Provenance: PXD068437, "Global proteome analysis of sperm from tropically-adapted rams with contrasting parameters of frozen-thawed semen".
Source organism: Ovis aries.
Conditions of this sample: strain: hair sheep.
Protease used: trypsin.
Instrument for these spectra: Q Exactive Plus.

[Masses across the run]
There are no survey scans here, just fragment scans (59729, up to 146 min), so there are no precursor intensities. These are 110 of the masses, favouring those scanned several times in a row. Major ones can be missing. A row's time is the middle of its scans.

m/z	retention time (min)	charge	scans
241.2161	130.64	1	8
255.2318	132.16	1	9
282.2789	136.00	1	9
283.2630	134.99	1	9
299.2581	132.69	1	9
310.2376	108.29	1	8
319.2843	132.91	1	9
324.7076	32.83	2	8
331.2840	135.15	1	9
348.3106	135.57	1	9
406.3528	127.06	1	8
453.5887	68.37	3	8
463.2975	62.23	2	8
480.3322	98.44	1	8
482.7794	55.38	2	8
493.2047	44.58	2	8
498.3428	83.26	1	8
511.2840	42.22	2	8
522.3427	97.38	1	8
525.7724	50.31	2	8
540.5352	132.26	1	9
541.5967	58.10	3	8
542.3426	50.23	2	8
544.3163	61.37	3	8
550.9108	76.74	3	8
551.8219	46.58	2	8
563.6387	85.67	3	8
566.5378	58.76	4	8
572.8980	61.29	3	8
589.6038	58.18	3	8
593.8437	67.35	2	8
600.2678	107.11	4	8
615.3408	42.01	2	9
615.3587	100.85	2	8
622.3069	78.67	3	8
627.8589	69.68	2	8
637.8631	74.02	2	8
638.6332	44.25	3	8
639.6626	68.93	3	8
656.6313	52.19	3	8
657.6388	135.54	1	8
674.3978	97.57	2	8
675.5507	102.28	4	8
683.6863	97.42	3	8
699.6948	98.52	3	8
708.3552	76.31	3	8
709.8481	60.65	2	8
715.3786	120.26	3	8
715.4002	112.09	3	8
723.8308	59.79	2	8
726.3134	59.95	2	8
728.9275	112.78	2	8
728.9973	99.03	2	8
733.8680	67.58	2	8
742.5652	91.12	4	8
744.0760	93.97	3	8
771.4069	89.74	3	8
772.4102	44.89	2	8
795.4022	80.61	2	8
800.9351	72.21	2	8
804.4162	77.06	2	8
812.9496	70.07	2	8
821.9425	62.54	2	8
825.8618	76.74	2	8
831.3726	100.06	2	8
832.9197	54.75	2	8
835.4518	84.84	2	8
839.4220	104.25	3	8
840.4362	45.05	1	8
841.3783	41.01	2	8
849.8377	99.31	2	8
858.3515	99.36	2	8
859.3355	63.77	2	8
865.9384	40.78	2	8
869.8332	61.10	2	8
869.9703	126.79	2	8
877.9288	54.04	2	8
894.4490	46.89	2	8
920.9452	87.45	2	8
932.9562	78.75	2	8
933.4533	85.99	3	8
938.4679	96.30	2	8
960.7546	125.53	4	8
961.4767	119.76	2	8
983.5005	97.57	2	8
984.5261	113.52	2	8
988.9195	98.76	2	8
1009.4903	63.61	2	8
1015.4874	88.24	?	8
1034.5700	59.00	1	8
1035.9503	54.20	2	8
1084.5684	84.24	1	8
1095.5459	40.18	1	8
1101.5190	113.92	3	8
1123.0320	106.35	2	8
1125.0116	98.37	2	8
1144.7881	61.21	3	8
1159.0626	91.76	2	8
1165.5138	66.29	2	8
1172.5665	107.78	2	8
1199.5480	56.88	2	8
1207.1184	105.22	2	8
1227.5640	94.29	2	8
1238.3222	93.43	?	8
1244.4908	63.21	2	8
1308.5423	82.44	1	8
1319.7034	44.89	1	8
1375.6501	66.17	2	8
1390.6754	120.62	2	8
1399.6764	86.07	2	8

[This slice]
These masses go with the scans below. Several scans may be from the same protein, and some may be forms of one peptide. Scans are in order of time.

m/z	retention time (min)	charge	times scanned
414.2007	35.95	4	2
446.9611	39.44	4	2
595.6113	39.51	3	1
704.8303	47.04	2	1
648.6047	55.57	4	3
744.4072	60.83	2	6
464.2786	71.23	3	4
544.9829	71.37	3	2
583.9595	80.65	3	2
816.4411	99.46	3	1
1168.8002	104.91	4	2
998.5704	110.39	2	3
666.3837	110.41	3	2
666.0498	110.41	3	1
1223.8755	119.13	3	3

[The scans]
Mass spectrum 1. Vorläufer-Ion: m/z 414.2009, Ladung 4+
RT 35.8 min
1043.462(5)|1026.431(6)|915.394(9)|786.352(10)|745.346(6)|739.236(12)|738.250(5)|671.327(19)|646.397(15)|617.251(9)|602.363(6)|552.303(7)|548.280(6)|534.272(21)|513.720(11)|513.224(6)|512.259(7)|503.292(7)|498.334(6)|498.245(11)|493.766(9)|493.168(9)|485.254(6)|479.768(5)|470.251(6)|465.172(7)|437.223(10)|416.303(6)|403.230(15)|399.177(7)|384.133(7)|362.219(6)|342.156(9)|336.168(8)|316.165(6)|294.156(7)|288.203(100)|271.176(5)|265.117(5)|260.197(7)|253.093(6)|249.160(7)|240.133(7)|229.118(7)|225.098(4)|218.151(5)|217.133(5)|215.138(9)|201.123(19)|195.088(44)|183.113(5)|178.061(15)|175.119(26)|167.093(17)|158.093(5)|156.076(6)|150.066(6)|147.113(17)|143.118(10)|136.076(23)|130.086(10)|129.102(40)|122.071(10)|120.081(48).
Candidates:
  VGHFGLQEDHMDLR	confident
From: Uncharacterized protein (JEQ12_013349, A0A6P7E126)
Ion assignments: 175.119 (y1); 288.203 (y2); 403.230 (y3); 534.272 (y4); 671.327 (y5); 336.168 (y5 2+); 786.352 (y6); 915.394 (y7); 1043.462 (y8); 294.156 (b3); 498.245 (b5); 158.093 (y1-NH3); 271.176 (y2-NH3); 1026.431 (y8-NH3); 513.224 (y8-H2O 2+); 513.720 (y8-NH3 2+); 129.102 (a2); 470.251 (a5); 167.093 (GH-CO internal); 195.088 (GH internal); 201.123 (DL-CO internal); 225.098 (DH-CO internal); 229.118 (DL internal); 253.093 (DH internal); 342.156 (GHF internal); 384.133 (DHM internal); 399.177 (GHFG internal); 120.081 (imm F)

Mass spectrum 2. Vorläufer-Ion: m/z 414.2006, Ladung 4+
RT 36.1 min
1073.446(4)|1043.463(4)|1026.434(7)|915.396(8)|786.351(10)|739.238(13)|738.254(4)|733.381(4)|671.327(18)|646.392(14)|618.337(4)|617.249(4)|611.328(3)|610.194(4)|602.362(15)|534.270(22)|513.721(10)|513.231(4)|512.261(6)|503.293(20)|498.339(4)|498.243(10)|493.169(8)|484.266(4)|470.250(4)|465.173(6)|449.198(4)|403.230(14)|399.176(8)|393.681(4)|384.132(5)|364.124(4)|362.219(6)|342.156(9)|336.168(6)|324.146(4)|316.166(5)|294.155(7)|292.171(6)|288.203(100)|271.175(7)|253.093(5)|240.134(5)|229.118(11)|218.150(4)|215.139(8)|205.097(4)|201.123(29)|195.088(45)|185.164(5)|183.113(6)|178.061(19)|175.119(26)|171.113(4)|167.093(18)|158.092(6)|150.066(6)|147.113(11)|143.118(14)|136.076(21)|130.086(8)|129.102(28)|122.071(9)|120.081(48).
Same precursor as scan 1 and at about the same time. The peaks in common include scan 1's y2, y3, y4, y5, y5 2+, y6, y7 and y8.
Candidates:
  VGHFGLQEDHMDLR	confident
From: Uncharacterized protein (JEQ12_013349, A0A6P7E126)
Ion assignments: 175.119 (y1); 288.203 (y2); 403.230 (y3); 534.270 (y4); 671.327 (y5); 336.168 (y5 2+); 786.351 (y6); 393.681 (y6 2+); 915.396 (y7); 1043.463 (y8); 294.155 (b3); 498.243 (b5); 611.328 (b6); 158.092 (y1-NH3); 271.175 (y2-NH3); 449.198 (y7-H2O 2+); 1026.434 (y8-NH3); 513.231 (y8-H2O 2+); 513.721 (y8-NH3 2+); 129.102 (a2); 470.250 (a5); 143.118 (GL-CO internal); 167.093 (GH-CO internal); 171.113 (GL internal); 195.088 (GH internal); 201.123 (DL-CO internal); 205.097 (FG internal); 229.118 (DL internal); 253.093 (DH internal); 342.156 (GHF internal); 384.132 (DHM internal); 399.176 (GHFG internal); 120.081 (imm F)

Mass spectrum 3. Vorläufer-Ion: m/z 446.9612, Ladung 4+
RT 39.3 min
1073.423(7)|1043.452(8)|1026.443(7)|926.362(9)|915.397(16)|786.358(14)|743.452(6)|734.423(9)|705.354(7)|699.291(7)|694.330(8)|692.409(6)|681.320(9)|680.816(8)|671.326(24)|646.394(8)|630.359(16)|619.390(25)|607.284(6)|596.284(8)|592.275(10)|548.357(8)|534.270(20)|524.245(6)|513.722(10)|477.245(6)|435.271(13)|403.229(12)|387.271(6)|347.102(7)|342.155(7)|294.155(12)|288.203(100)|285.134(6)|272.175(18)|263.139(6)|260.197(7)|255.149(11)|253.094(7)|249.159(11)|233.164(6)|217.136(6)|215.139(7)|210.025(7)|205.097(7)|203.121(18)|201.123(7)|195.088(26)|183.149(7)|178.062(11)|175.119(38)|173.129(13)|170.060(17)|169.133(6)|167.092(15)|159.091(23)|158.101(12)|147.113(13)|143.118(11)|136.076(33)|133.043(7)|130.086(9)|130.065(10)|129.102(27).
Against scan 1, this peptide measures about 131.04 Da heavier. Shared peaks include that scan's y1, y2, y3, y4, y5, y6, y7 and y8.
Candidates:
  MVGHFGLQEDHMDLR	confident
From: Uncharacterized protein (JEQ12_013349, A0A6P7E126)
Ion assignments: 175.119 (y1); 288.203 (y2); 403.229 (y3); 534.270 (y4); 671.326 (y5); 786.358 (y6); 915.397 (y7); 1043.452 (y8); 607.284 (y10 2+); 680.816 (y11 2+); 513.722 (y8-NH3 2+); 203.121 (a2); 294.155 (VGH internal); 342.155 (GHF internal); 681.320 (y11 2+ iso1)

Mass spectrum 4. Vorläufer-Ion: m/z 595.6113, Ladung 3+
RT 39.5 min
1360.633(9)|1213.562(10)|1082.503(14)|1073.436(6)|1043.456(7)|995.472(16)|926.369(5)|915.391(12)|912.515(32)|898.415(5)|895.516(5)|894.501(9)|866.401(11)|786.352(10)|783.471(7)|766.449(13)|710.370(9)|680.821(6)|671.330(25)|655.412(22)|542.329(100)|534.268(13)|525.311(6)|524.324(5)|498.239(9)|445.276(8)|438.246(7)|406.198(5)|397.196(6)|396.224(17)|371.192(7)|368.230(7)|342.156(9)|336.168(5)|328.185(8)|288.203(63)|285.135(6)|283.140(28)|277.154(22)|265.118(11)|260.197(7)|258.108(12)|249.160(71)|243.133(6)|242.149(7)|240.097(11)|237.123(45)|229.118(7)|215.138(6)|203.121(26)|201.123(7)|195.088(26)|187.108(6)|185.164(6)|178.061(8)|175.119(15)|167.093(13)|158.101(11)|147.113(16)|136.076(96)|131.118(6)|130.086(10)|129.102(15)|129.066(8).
The same neutral mass as scan 3, at another charge and at about the same time. Shared peaks include scan 3's y1, y2, y4, y5, y6, y7, y8 and y11 2+.
Candidates:
  MVGHFGLQEDHMDLR	confident
From: Uncharacterized protein (JEQ12_013349, A0A6P7E126)
Ion assignments: 175.119 (y1); 288.203 (y2); 534.268 (y4); 671.330 (y5); 336.168 (y5 2+); 786.352 (y6); 915.391 (y7); 1043.456 (y8); 1213.562 (y10); 1360.633 (y11); 680.821 (y11 2+); 203.121 (a2)

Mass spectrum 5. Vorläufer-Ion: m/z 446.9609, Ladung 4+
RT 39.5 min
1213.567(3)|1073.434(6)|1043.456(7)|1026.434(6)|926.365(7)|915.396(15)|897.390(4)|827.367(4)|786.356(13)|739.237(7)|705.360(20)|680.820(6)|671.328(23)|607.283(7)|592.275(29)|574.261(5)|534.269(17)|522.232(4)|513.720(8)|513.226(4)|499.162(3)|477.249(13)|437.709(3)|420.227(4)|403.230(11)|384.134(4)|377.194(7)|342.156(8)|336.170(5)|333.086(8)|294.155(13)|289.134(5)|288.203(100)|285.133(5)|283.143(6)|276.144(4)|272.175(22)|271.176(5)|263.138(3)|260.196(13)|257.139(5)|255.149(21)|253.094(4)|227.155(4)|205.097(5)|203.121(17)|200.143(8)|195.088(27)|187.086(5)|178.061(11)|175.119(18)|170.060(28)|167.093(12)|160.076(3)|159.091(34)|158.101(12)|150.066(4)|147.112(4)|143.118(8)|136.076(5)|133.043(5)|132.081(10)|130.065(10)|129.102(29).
The same precursor as scan 3 and at about the same time. The peaks in common include scan 3's y3, y4, y5, y6, y7, y8, y10 2+ and y11 2+.
Candidates:
  MVGHFGLQEDHMDLR	confident
From: Uncharacterized protein (JEQ12_013349, A0A6P7E126)
Ion assignments: 175.119 (y1); 288.203 (y2); 403.230 (y3); 534.269 (y4); 671.328 (y5); 336.170 (y5 2+); 786.356 (y6); 915.396 (y7); 1043.456 (y8); 522.232 (y8 2+); 1213.567 (y10); 607.283 (y10 2+); 680.820 (y11 2+); 271.176 (y2-NH3); 897.390 (y7-H2O); 1026.434 (y8-NH3); 513.226 (y8-H2O 2+); 513.720 (y8-NH3 2+); 203.121 (a2); 294.155 (VGH internal); 342.156 (GHF internal); 384.134 (DHM internal); 499.162 (DHMD internal)

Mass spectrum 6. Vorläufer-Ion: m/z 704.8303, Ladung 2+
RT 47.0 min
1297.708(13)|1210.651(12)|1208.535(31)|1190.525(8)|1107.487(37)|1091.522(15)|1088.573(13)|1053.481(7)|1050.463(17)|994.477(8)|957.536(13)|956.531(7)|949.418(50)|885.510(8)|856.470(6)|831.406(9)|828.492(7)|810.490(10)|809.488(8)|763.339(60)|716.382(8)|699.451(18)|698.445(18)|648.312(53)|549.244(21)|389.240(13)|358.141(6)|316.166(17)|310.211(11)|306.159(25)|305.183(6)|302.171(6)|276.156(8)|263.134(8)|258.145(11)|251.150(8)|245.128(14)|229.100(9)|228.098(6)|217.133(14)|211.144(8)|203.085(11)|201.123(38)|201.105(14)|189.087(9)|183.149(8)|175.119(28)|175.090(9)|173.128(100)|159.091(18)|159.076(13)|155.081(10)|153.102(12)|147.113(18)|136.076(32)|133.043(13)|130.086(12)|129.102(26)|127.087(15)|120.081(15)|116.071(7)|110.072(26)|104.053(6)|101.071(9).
Candidates:
  SLTGTWDVNEMR	confident
From: Alpha-mannosidase (JEQ12_017642, A0A836A4Y7)
Ion assignments: 175.119 (y1); 306.159 (y2); 549.244 (y4); 648.312 (y5); 763.339 (y6); 949.418 (y7); 1050.463 (y8); 1107.487 (y9); 1208.535 (y10); 201.123 (b2); 302.171 (b3); 1190.525 (y10-H2O); 173.128 (a2); 159.076 (TG internal); 104.053 (imm M); 159.091 (imm W)

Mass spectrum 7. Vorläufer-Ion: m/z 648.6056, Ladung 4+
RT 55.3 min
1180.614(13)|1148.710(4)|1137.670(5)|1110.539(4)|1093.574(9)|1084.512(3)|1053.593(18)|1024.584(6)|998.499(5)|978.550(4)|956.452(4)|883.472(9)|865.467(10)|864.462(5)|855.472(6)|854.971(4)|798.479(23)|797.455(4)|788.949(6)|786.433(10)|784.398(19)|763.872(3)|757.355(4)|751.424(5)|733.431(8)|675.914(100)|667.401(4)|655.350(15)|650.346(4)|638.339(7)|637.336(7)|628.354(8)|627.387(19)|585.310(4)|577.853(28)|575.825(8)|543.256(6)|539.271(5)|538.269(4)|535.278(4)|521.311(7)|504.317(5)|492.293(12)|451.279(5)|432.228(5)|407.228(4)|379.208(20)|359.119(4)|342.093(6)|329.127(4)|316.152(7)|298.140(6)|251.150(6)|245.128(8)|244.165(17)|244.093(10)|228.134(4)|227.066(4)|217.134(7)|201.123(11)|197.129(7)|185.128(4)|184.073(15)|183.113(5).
Candidates:
  LQHLYEVDQDPVLSRPVTVNLR	confident
From: Alpha-mannosidase (JEQ12_017642, A0A836A4Y7)
Ion assignments: 798.479 (y7); 521.311 (y9 2+); 577.853 (y10 2+); 627.387 (y11 2+); 675.914 (y12 2+); 733.431 (y13 2+); 797.455 (y14 2+); 854.971 (y15 2+); 379.208 (b3); 492.293 (b4); 655.350 (b5); 784.398 (b6); 883.472 (b7); 998.499 (b8); 1024.584 (y9-NH3); 1137.670 (y10-NH3); 667.401 (y12-NH3 2+); 788.949 (y14-NH3 2+); 855.472 (a7); 183.113 (LS-H2O internal); 197.129 (PV internal); 201.123 (LS internal); 228.134 (NL internal); 244.093 (DQ internal); 251.150 (HL internal); 359.119 (DQD internal); 543.256 (HLYE internal)

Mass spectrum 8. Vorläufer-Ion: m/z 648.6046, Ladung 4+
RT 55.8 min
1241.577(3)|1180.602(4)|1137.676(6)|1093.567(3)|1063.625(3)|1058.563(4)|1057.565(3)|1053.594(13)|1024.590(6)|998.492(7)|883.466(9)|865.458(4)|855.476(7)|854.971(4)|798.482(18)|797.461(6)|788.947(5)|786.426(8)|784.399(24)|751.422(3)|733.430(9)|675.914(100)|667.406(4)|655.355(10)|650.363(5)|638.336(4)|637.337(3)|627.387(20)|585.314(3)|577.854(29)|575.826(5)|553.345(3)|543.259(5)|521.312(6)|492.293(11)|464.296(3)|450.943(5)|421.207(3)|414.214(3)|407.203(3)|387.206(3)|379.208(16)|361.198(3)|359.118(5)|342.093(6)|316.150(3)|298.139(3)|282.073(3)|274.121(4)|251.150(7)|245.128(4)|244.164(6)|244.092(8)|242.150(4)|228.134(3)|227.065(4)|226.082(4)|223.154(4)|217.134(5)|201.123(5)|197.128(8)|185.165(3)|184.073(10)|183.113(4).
Same precursor as scan 7 and at about the same time. Shared peaks include that scan's y7, y9 2+, y10 2+, y11 2+, y12 2+, y13 2+, y14 2+ and y15 2+.
Candidates:
  LQHLYEVDQDPVLSRPVTVNLR	confident
From: Alpha-mannosidase (JEQ12_017642, A0A836A4Y7)
Ion assignments: 798.482 (y7); 521.312 (y9 2+); 577.854 (y10 2+); 627.387 (y11 2+); 675.914 (y12 2+); 450.943 (y12 3+); 733.430 (y13 2+); 797.461 (y14 2+); 854.971 (y15 2+); 242.150 (b2); 379.208 (b3); 492.293 (b4); 655.355 (b5); 784.399 (b6); 883.466 (b7); 998.492 (b8); 1241.577 (b10); 1024.590 (y9-NH3); 1137.676 (y10-NH3); 667.406 (y12-NH3 2+); 788.947 (y14-NH3 2+); 361.198 (b3-H2O); 865.458 (b7-H2O); 464.296 (a4); 855.476 (a7); 183.113 (LS-H2O internal); 197.128 (PV internal); 201.123 (LS internal); 223.154 (HL-CO internal); 228.134 (NL internal); 244.092 (DQ internal); 251.150 (HL internal); 359.118 (DQD internal); 414.214 (HLY internal); 543.259 (HLYE internal); 553.345 (PVLSR internal)

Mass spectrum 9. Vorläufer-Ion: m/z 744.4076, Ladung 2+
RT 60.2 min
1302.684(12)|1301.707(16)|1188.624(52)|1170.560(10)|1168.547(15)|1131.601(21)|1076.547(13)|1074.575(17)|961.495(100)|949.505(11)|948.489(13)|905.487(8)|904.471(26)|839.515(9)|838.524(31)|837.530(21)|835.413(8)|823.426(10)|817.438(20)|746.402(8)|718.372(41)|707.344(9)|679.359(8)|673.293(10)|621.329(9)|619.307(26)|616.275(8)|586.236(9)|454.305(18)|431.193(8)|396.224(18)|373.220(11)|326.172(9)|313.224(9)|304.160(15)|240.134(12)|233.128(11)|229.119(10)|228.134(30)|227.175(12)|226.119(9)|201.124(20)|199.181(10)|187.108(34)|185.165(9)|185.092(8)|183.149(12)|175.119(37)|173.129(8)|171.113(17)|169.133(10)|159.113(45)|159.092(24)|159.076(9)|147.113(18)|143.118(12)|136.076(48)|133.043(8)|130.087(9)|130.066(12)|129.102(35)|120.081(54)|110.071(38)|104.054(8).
Candidates:
  SVLGGLGSVVSVEER	confident
From: Alpha-mannosidase (JEQ12_017642, A0A836A4Y7)
Ion assignments: 175.119 (y1); 304.160 (y2); 619.307 (y5); 718.372 (y6); 817.438 (y7); 904.471 (y8); 961.495 (y9); 1074.575 (y10); 1131.601 (y11); 1188.624 (y12); 1301.707 (y13); 187.108 (b2); 396.224 (b5-H2O); 159.113 (a2); 228.134 (LGG internal)

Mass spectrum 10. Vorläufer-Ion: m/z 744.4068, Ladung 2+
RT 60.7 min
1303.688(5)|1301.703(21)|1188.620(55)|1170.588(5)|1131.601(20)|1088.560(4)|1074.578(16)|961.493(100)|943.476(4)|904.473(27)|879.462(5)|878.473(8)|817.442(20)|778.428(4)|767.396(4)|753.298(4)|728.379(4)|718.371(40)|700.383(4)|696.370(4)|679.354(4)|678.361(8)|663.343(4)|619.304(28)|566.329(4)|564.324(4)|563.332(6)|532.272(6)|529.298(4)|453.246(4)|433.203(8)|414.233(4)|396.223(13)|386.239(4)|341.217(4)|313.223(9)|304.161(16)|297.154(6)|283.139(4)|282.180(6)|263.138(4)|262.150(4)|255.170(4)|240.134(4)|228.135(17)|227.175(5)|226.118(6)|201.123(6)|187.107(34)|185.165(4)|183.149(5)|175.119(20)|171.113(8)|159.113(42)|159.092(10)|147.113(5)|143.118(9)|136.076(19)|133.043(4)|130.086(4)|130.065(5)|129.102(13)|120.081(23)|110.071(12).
The same precursor as scan 9 and at about the same time. Recurring here: scan 9's y6, y7, y8, y9, y10, y11, y12 and y13.
Candidates:
  SVLGGLGSVVSVEER	confident
From: Alpha-mannosidase (JEQ12_017642, A0A836A4Y7)
Ion assignments: 175.119 (y1); 304.161 (y2); 433.203 (y3); 532.272 (y4); 619.304 (y5); 718.371 (y6); 817.442 (y7); 904.473 (y8); 961.493 (y9); 1074.578 (y10); 1131.601 (y11); 1188.620 (y12); 1301.703 (y13); 187.107 (b2); 414.233 (b5); 943.476 (y9-H2O); 282.180 (b3-H2O); 396.223 (b5-H2O); 566.329 (b7-H2O); 159.113 (a2); 386.239 (a5); 143.118 (LG-CO internal); 171.113 (LG internal); 228.135 (LGG internal); 341.217 (LGGL internal)

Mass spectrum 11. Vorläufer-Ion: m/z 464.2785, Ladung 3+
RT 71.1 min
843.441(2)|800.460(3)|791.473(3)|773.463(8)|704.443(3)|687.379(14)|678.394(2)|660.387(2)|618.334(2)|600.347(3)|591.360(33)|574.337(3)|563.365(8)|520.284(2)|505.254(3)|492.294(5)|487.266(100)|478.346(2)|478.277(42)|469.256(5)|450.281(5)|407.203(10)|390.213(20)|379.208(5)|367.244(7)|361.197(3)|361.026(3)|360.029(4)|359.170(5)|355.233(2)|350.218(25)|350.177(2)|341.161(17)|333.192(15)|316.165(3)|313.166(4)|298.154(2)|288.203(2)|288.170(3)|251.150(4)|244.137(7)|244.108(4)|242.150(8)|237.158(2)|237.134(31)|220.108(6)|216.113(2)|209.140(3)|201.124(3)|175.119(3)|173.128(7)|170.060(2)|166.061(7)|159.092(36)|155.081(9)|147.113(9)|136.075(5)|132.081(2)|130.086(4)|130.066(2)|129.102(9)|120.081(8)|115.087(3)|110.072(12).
Candidates:
  VHLQILSIPGWK	confident
From: Alpha-mannosidase (JEQ12_017642, A0A836A4Y7)
Ion assignments: 147.113 (y1); 333.192 (y2); 390.213 (y3); 487.266 (y4); 244.137 (y4 2+); 600.347 (y5); 687.379 (y6); 800.460 (y7); 237.134 (b2); 350.218 (b3); 478.277 (b4); 591.360 (b5); 704.443 (b6); 791.473 (b7); 129.102 (y1-H2O); 130.086 (y1-NH3); 316.165 (y2-NH3); 469.256 (y4-H2O); 574.337 (b5-NH3); 773.463 (b7-H2O); 209.140 (a2); 450.281 (a4); 563.365 (a5); 155.081 (PG internal); 173.128 (LS-CO internal); 201.124 (LS internal); 216.113 (GW-CO internal); 242.150 (LQ internal); 244.108 (GW internal); 251.150 (HL internal); 341.161 (PGW internal); 355.233 (LQI internal); 379.208 (HLQ internal); 492.294 (HLQI internal); 110.072 (imm H); 159.092 (imm W)

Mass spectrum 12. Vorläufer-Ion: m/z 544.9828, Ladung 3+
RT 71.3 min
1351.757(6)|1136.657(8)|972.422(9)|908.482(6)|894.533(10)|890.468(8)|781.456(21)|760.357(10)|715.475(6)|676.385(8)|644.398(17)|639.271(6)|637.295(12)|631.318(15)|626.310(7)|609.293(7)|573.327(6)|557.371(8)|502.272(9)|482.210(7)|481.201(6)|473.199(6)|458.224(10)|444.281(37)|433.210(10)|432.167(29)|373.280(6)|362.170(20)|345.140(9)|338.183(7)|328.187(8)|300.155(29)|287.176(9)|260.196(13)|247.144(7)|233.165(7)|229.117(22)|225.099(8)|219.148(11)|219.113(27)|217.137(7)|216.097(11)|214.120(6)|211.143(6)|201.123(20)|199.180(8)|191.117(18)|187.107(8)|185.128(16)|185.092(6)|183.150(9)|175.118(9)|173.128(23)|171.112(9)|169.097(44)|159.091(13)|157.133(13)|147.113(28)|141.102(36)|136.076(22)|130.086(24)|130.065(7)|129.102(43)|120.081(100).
Candidates:
  PAISQELLHSLPSLK	confident
From: Uncharacterized protein (LOC101122400, A0AC11BH10)
Ion assignments: 147.113 (y1); 260.196 (y2); 444.281 (y4); 557.371 (y5); 644.398 (y6); 781.456 (y7); 894.533 (y8); 1136.657 (y10); 1351.757 (y12); 676.385 (y12 2+); 169.097 (b2); 626.310 (b6); 129.102 (y1-H2O); 130.086 (y1-NH3); 609.293 (b6-NH3); 141.102 (a2); 338.183 (LHS internal); 345.140 (SQE internal); 458.224 (ISQE internal)

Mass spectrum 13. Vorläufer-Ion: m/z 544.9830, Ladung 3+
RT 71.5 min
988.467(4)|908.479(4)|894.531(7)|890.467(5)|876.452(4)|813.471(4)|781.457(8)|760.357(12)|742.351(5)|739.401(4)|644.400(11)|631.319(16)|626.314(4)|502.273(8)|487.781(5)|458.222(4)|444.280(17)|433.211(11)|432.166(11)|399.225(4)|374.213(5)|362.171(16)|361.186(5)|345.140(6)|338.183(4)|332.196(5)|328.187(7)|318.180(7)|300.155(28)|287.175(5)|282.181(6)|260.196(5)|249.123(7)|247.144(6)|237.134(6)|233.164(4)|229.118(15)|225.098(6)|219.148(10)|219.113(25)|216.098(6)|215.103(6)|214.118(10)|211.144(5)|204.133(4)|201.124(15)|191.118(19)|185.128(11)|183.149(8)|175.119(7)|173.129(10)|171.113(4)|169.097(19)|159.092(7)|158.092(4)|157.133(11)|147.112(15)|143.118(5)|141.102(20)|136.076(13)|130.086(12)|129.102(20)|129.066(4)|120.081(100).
Same precursor as scan 12 and at about the same time. Recurring here: that scan's b2, b6, y1, y2, y4, y6, y7 and y8.
Candidates:
  PAISQELLHSLPSLK	confident
From: Uncharacterized protein (LOC101122400, A0AC11BH10)
Ion assignments: 147.112 (y1); 260.196 (y2); 444.280 (y4); 644.400 (y6); 781.457 (y7); 894.531 (y8); 169.097 (b2); 282.181 (b3); 626.314 (b6); 739.401 (b7); 129.102 (y1-H2O); 130.086 (y1-NH3); 141.102 (a2)

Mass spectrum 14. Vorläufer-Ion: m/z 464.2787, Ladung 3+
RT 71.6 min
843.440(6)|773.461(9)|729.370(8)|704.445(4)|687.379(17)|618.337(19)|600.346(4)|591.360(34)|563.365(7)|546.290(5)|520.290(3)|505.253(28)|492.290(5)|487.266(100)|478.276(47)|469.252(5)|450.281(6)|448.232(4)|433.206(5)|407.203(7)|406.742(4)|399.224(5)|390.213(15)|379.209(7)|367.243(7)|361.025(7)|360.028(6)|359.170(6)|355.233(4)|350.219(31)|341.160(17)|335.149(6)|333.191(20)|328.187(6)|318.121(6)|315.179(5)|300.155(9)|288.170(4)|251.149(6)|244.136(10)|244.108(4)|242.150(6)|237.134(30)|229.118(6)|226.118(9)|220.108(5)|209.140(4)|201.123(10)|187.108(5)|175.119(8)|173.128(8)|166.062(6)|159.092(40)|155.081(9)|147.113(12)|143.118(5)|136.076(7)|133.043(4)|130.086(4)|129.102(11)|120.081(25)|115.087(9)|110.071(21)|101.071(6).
The same precursor as scan 11 and at about the same time. Recurring here: that scan's b6, y1, y2, y3, y4, y4 2+, y5 and y6.
Candidates:
  VHLQILSIPGWK	confident
From: Alpha-mannosidase (JEQ12_017642, A0A836A4Y7)
Ion assignments: 147.113 (y1); 333.191 (y2); 390.213 (y3); 487.266 (y4); 244.136 (y4 2+); 600.346 (y5); 687.379 (y6); 237.134 (b2); 350.219 (b3); 478.276 (b4); 591.360 (b5); 704.445 (b6); 129.102 (y1-H2O); 130.086 (y1-NH3); 315.179 (y2-H2O); 469.252 (y4-H2O); 773.461 (b7-H2O); 209.140 (a2); 450.281 (a4); 563.365 (a5); 155.081 (PG internal); 173.128 (LS-CO internal); 201.123 (LS internal); 242.150 (LQ internal); 244.108 (GW internal); 251.149 (HL internal); 341.160 (PGW internal); 355.233 (LQI internal); 379.209 (HLQ internal); 492.290 (HLQI internal); 101.071 (imm Q); 110.071 (imm H); 159.092 (imm W)
Probably co-isolated: VDIAFPQLGLC[+57.0215]R (3+, m/z 463.58): 175.119 (y1); 328.187 (b3); 335.149 (y2); 399.224 (b4); 448.232 (y3); 505.253 (y4); 546.290 (b5); 618.337 (y5)

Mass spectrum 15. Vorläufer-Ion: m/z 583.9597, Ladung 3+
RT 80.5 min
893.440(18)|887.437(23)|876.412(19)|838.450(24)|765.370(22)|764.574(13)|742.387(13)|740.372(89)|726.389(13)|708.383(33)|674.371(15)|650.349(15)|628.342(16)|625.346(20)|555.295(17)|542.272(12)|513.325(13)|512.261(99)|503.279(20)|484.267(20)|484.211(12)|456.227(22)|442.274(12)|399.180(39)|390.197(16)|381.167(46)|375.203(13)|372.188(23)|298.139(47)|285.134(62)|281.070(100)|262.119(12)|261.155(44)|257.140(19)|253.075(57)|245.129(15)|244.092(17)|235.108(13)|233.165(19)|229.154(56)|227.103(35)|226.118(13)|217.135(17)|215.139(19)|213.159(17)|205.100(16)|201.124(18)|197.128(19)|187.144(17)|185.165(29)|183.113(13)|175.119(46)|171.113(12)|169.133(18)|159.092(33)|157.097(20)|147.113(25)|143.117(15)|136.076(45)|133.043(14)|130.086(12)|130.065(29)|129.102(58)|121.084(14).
Candidates:
  HFNLITMQDFLENK	confident
From: Uncharacterized protein (LOC101122400, A0AC11BH10)
Ion assignments: 147.113 (y1); 261.155 (y2); 390.197 (y3); 503.279 (y4); 650.349 (y5); 765.370 (y6); 893.440 (y7); 285.134 (b2); 399.180 (b3); 512.261 (b4); 625.346 (b5); 726.389 (b6); 129.102 (y1-H2O); 130.086 (y1-NH3); 372.188 (y3-H2O); 876.412 (y7-NH3); 381.167 (b3-H2O); 708.383 (b6-H2O); 257.140 (a2); 484.267 (a4); 375.203 (FNL internal)

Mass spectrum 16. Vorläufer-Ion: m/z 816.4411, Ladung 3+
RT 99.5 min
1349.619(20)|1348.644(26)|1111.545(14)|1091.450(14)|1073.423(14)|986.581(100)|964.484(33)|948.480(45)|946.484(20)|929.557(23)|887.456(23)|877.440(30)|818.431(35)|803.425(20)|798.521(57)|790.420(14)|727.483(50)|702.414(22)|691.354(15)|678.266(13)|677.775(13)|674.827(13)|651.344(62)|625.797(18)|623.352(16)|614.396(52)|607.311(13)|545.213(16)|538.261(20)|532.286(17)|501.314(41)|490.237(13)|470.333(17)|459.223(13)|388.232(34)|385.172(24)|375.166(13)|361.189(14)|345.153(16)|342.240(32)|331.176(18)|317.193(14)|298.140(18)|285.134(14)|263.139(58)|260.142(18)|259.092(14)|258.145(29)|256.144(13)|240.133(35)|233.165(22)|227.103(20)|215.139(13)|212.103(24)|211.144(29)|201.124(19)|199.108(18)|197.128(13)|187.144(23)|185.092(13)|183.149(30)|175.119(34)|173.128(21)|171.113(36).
Candidates:
  VANTPHAVSSPTADLGMALLLAAAR	confident
From: Uncharacterized protein (LOC101122400, A0AC11BH10)
Ion assignments: 175.119 (y1); 317.193 (y3); 388.232 (y4); 501.314 (y5); 614.396 (y6); 727.483 (y7); 798.521 (y8); 929.557 (y9); 986.581 (y10); 171.113 (b2); 691.354 (b7); 790.420 (b8); 964.484 (b10); 1348.644 (b14); 674.827 (b14 2+); 240.133 (AVS-H2O internal); 258.145 (AVS internal); 385.172 (PTAD internal)
Probably co-isolated: TLHEGLPEAYNFDFITMKPIL (3+, m/z 817.09): 215.139 (b2); 342.240 (y3); 470.333 (y4); 538.261 (b5); 651.344 (b6); 877.440 (b8); 948.480 (b9); 1111.545 (b10)

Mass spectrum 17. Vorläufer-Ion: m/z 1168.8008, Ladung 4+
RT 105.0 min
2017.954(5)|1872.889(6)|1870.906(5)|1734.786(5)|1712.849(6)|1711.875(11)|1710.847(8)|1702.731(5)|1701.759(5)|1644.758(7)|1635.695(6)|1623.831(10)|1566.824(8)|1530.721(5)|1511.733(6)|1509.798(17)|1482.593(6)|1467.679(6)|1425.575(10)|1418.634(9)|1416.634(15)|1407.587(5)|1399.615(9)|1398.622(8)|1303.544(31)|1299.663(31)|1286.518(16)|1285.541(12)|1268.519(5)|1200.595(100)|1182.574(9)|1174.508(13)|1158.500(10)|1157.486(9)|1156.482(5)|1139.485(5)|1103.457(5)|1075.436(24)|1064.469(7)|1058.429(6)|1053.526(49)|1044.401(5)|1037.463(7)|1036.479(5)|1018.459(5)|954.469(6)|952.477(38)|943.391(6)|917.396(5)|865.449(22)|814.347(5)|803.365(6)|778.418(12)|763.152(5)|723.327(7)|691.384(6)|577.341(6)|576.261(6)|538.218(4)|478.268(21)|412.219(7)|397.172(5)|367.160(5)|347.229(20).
Candidates: no reliable match

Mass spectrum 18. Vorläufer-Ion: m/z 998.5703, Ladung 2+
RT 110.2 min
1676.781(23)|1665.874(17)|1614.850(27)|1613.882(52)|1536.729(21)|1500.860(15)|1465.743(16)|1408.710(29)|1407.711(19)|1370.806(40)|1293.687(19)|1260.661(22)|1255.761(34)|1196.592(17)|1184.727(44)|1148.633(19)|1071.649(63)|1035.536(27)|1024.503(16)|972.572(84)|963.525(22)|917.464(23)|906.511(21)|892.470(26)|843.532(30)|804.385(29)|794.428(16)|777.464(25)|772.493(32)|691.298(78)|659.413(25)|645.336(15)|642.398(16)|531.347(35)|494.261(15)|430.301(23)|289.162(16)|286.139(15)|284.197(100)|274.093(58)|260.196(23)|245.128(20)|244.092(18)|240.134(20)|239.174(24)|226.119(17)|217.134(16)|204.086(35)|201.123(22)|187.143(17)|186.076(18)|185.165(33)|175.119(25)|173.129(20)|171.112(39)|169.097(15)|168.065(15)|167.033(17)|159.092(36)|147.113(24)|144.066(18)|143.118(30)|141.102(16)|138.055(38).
Candidates:
  GLLVDQDALVEALQTGLIK	confident
From: Uncharacterized protein (LOC101122400, A0AC11BH10)
Ion assignments: 147.113 (y1); 260.196 (y2); 430.301 (y4); 531.347 (y5); 659.413 (y6); 772.493 (y7); 843.532 (y8); 972.572 (y9); 1071.649 (y10); 1184.727 (y11); 1255.761 (y12); 1370.806 (y13); 1613.882 (y15); 171.112 (b2); 284.197 (b3); 143.118 (a2)

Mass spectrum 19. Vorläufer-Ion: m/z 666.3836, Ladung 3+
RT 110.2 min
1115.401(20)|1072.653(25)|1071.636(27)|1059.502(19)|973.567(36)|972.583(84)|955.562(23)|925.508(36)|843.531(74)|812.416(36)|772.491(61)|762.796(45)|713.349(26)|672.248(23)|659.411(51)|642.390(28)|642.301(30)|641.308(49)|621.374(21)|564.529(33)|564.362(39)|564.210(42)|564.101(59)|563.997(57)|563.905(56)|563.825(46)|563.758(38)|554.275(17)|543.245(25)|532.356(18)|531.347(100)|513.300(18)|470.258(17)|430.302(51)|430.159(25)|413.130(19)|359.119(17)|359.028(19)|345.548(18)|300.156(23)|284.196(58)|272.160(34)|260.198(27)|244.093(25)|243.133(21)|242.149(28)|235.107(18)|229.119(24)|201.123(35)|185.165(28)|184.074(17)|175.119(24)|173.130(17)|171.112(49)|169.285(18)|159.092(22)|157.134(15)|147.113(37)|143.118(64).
Candidates:
  GLLVDQDALVEALQTGLIK via the M+1 peak	confident
From: Uncharacterized protein (LOC101122400, A0AC11BH10)
Ion assignments: 147.113 (y1); 260.198 (y2); 430.302 (y4); 531.347 (y5); 659.411 (y6); 772.491 (y7); 843.531 (y8); 972.583 (y9); 1071.636 (y10); 171.112 (b2); 284.196 (b3); 812.416 (b8); 925.508 (b9); 642.390 (y6-NH3); 955.562 (y9-NH3); 143.118 (a2); 201.123 (VE-CO internal); 229.119 (VE internal); 242.149 (LQ internal); 244.093 (DQ internal); 272.160 (TGL internal); 300.156 (DAL internal); 359.119 (DQD internal); 430.159 (DQDA internal)

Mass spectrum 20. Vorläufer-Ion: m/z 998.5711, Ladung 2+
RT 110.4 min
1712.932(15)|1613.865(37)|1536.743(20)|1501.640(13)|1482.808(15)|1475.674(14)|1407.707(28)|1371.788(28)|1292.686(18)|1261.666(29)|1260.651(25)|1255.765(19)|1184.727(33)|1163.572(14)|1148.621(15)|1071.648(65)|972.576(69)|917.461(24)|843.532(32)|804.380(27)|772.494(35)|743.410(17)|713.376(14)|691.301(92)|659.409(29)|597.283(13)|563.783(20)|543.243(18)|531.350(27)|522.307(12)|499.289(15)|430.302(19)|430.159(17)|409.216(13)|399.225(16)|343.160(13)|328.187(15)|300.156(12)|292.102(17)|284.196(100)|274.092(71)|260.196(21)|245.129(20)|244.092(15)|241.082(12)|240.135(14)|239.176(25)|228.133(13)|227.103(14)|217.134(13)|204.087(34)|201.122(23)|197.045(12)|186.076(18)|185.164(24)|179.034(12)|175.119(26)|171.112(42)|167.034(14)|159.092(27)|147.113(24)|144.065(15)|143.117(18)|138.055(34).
Same precursor as scan 18 and at about the same time. The peaks in common include scan 18's y6, y7, y8, y9, y10, y11, y12 and y15.
Candidates:
  GLLVDQDALVEALQTGLIK	confident
From: Uncharacterized protein (LOC101122400, A0AC11BH10)
Ion assignments: 147.113 (y1); 260.196 (y2); 430.302 (y4); 531.350 (y5); 659.409 (y6); 772.494 (y7); 843.532 (y8); 972.576 (y9); 1071.648 (y10); 1184.727 (y11); 1255.765 (y12); 1613.865 (y15); 1712.932 (y16); 171.112 (b2); 284.196 (b3); 143.117 (a2); 300.156 (DAL internal); 328.187 (LVD internal); 343.160 (VDQ internal); 399.225 (DALV internal); 430.159 (DQDA internal)

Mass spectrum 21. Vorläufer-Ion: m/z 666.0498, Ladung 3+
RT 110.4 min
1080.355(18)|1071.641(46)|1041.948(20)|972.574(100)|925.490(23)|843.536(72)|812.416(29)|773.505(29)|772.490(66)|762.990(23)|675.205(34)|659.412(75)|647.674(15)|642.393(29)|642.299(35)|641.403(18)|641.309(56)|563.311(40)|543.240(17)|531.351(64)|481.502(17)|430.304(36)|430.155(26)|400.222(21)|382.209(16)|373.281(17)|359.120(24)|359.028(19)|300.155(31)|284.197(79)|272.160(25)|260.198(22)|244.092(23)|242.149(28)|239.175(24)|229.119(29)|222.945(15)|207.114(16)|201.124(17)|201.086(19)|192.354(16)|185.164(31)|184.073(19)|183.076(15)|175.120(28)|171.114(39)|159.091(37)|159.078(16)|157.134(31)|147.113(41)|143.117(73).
Same neutral mass as scan 20, in a different charge state and at about the same time. Shared peaks include that scan's y2, y4, y5, y6, y7, y8, y9 and y10.
Candidates:
  GLLVDQDALVEALQTGLIK	confident
From: Uncharacterized protein (LOC101122400, A0AC11BH10)
Ion assignments: 147.113 (y1); 260.198 (y2); 373.281 (y3); 430.304 (y4); 531.351 (y5); 659.412 (y6); 772.490 (y7); 843.536 (y8); 972.574 (y9); 1071.641 (y10); 171.114 (b2); 284.197 (b3); 812.416 (b8); 925.490 (b9); 641.403 (y6-H2O); 143.117 (a2); 159.078 (TG internal); 183.076 (EA-H2O internal); 201.086 (EA internal); 201.124 (VE-CO internal); 229.119 (VE internal); 242.149 (LQ internal); 244.092 (DQ internal); 272.160 (TGL internal); 300.155 (DAL internal); 359.120 (DQD internal); 400.222 (LQTG internal); 430.155 (DQDA internal)

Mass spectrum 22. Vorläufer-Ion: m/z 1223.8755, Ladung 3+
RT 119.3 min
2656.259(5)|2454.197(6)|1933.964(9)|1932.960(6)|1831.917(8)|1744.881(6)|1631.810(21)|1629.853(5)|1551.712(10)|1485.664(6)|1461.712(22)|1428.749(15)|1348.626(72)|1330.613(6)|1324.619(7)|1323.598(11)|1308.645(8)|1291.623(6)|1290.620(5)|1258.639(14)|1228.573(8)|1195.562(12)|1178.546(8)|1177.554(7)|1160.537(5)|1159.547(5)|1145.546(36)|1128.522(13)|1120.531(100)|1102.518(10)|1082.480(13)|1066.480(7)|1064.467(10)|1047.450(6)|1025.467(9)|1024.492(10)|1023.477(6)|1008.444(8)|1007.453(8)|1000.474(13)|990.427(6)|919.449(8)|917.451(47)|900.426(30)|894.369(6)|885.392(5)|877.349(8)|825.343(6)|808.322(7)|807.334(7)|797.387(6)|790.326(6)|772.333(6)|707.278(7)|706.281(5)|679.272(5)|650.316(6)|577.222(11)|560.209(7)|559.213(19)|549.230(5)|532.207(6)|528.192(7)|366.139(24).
Candidates: not identified

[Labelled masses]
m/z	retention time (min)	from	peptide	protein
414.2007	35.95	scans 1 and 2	VGHFGLQEDHMDLR	Uncharacterized protein (A0A6P7E126)
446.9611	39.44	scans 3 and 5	MVGHFGLQEDHMDLR	Uncharacterized protein (A0A6P7E126)
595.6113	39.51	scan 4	MVGHFGLQEDHMDLR	Uncharacterized protein (A0A6P7E126)
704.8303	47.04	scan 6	SLTGTWDVNEMR	Alpha-mannosidase (A0A836A4Y7)
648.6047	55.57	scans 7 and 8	LQHLYEVDQDPVLSRPVTVNLR	Alpha-mannosidase (A0A836A4Y7)
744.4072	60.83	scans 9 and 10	SVLGGLGSVVSVEER	Alpha-mannosidase (A0A836A4Y7)
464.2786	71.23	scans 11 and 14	VHLQILSIPGWK	Alpha-mannosidase (A0A836A4Y7)
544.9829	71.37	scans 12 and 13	PAISQELLHSLPSLK	Uncharacterized protein (A0AC11BH10)
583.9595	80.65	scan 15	HFNLITMQDFLENK	Uncharacterized protein (A0AC11BH10)
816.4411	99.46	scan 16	VANTPHAVSSPTADLGMALLLAAAR	Uncharacterized protein (A0AC11BH10)
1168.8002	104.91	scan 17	unknown	-
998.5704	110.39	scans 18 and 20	GLLVDQDALVEALQTGLIK	Uncharacterized protein (A0AC11BH10)
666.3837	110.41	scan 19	GLLVDQDALVEALQTGLIK via the M+1 peak	Uncharacterized protein (A0AC11BH10)
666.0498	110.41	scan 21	GLLVDQDALVEALQTGLIK	Uncharacterized protein (A0AC11BH10)
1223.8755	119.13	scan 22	unknown	-

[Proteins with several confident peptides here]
- Scans 1, 2, 3, 4 and 5: 2 peptides of Uncharacterized protein (JEQ12_013349, A0A6P7E126). These scans cover residues 86-100 of its 143 residues.
- Scans 6, 7, 8, 9, 10, 11 and 14: 4 peptides of Alpha-mannosidase (JEQ12_017642, A0A836A4Y7). These scans cover residues 824-835 and 866-914 of its 951 residues.
- Scans 12, 13, 15, 16, 18, 19, 20 and 21: 4 peptides of Uncharacterized protein (LOC101122400, A0AC11BH10). These scans cover residues 39-52, 69-83, 107-131 and 253-271 of its 336 residues.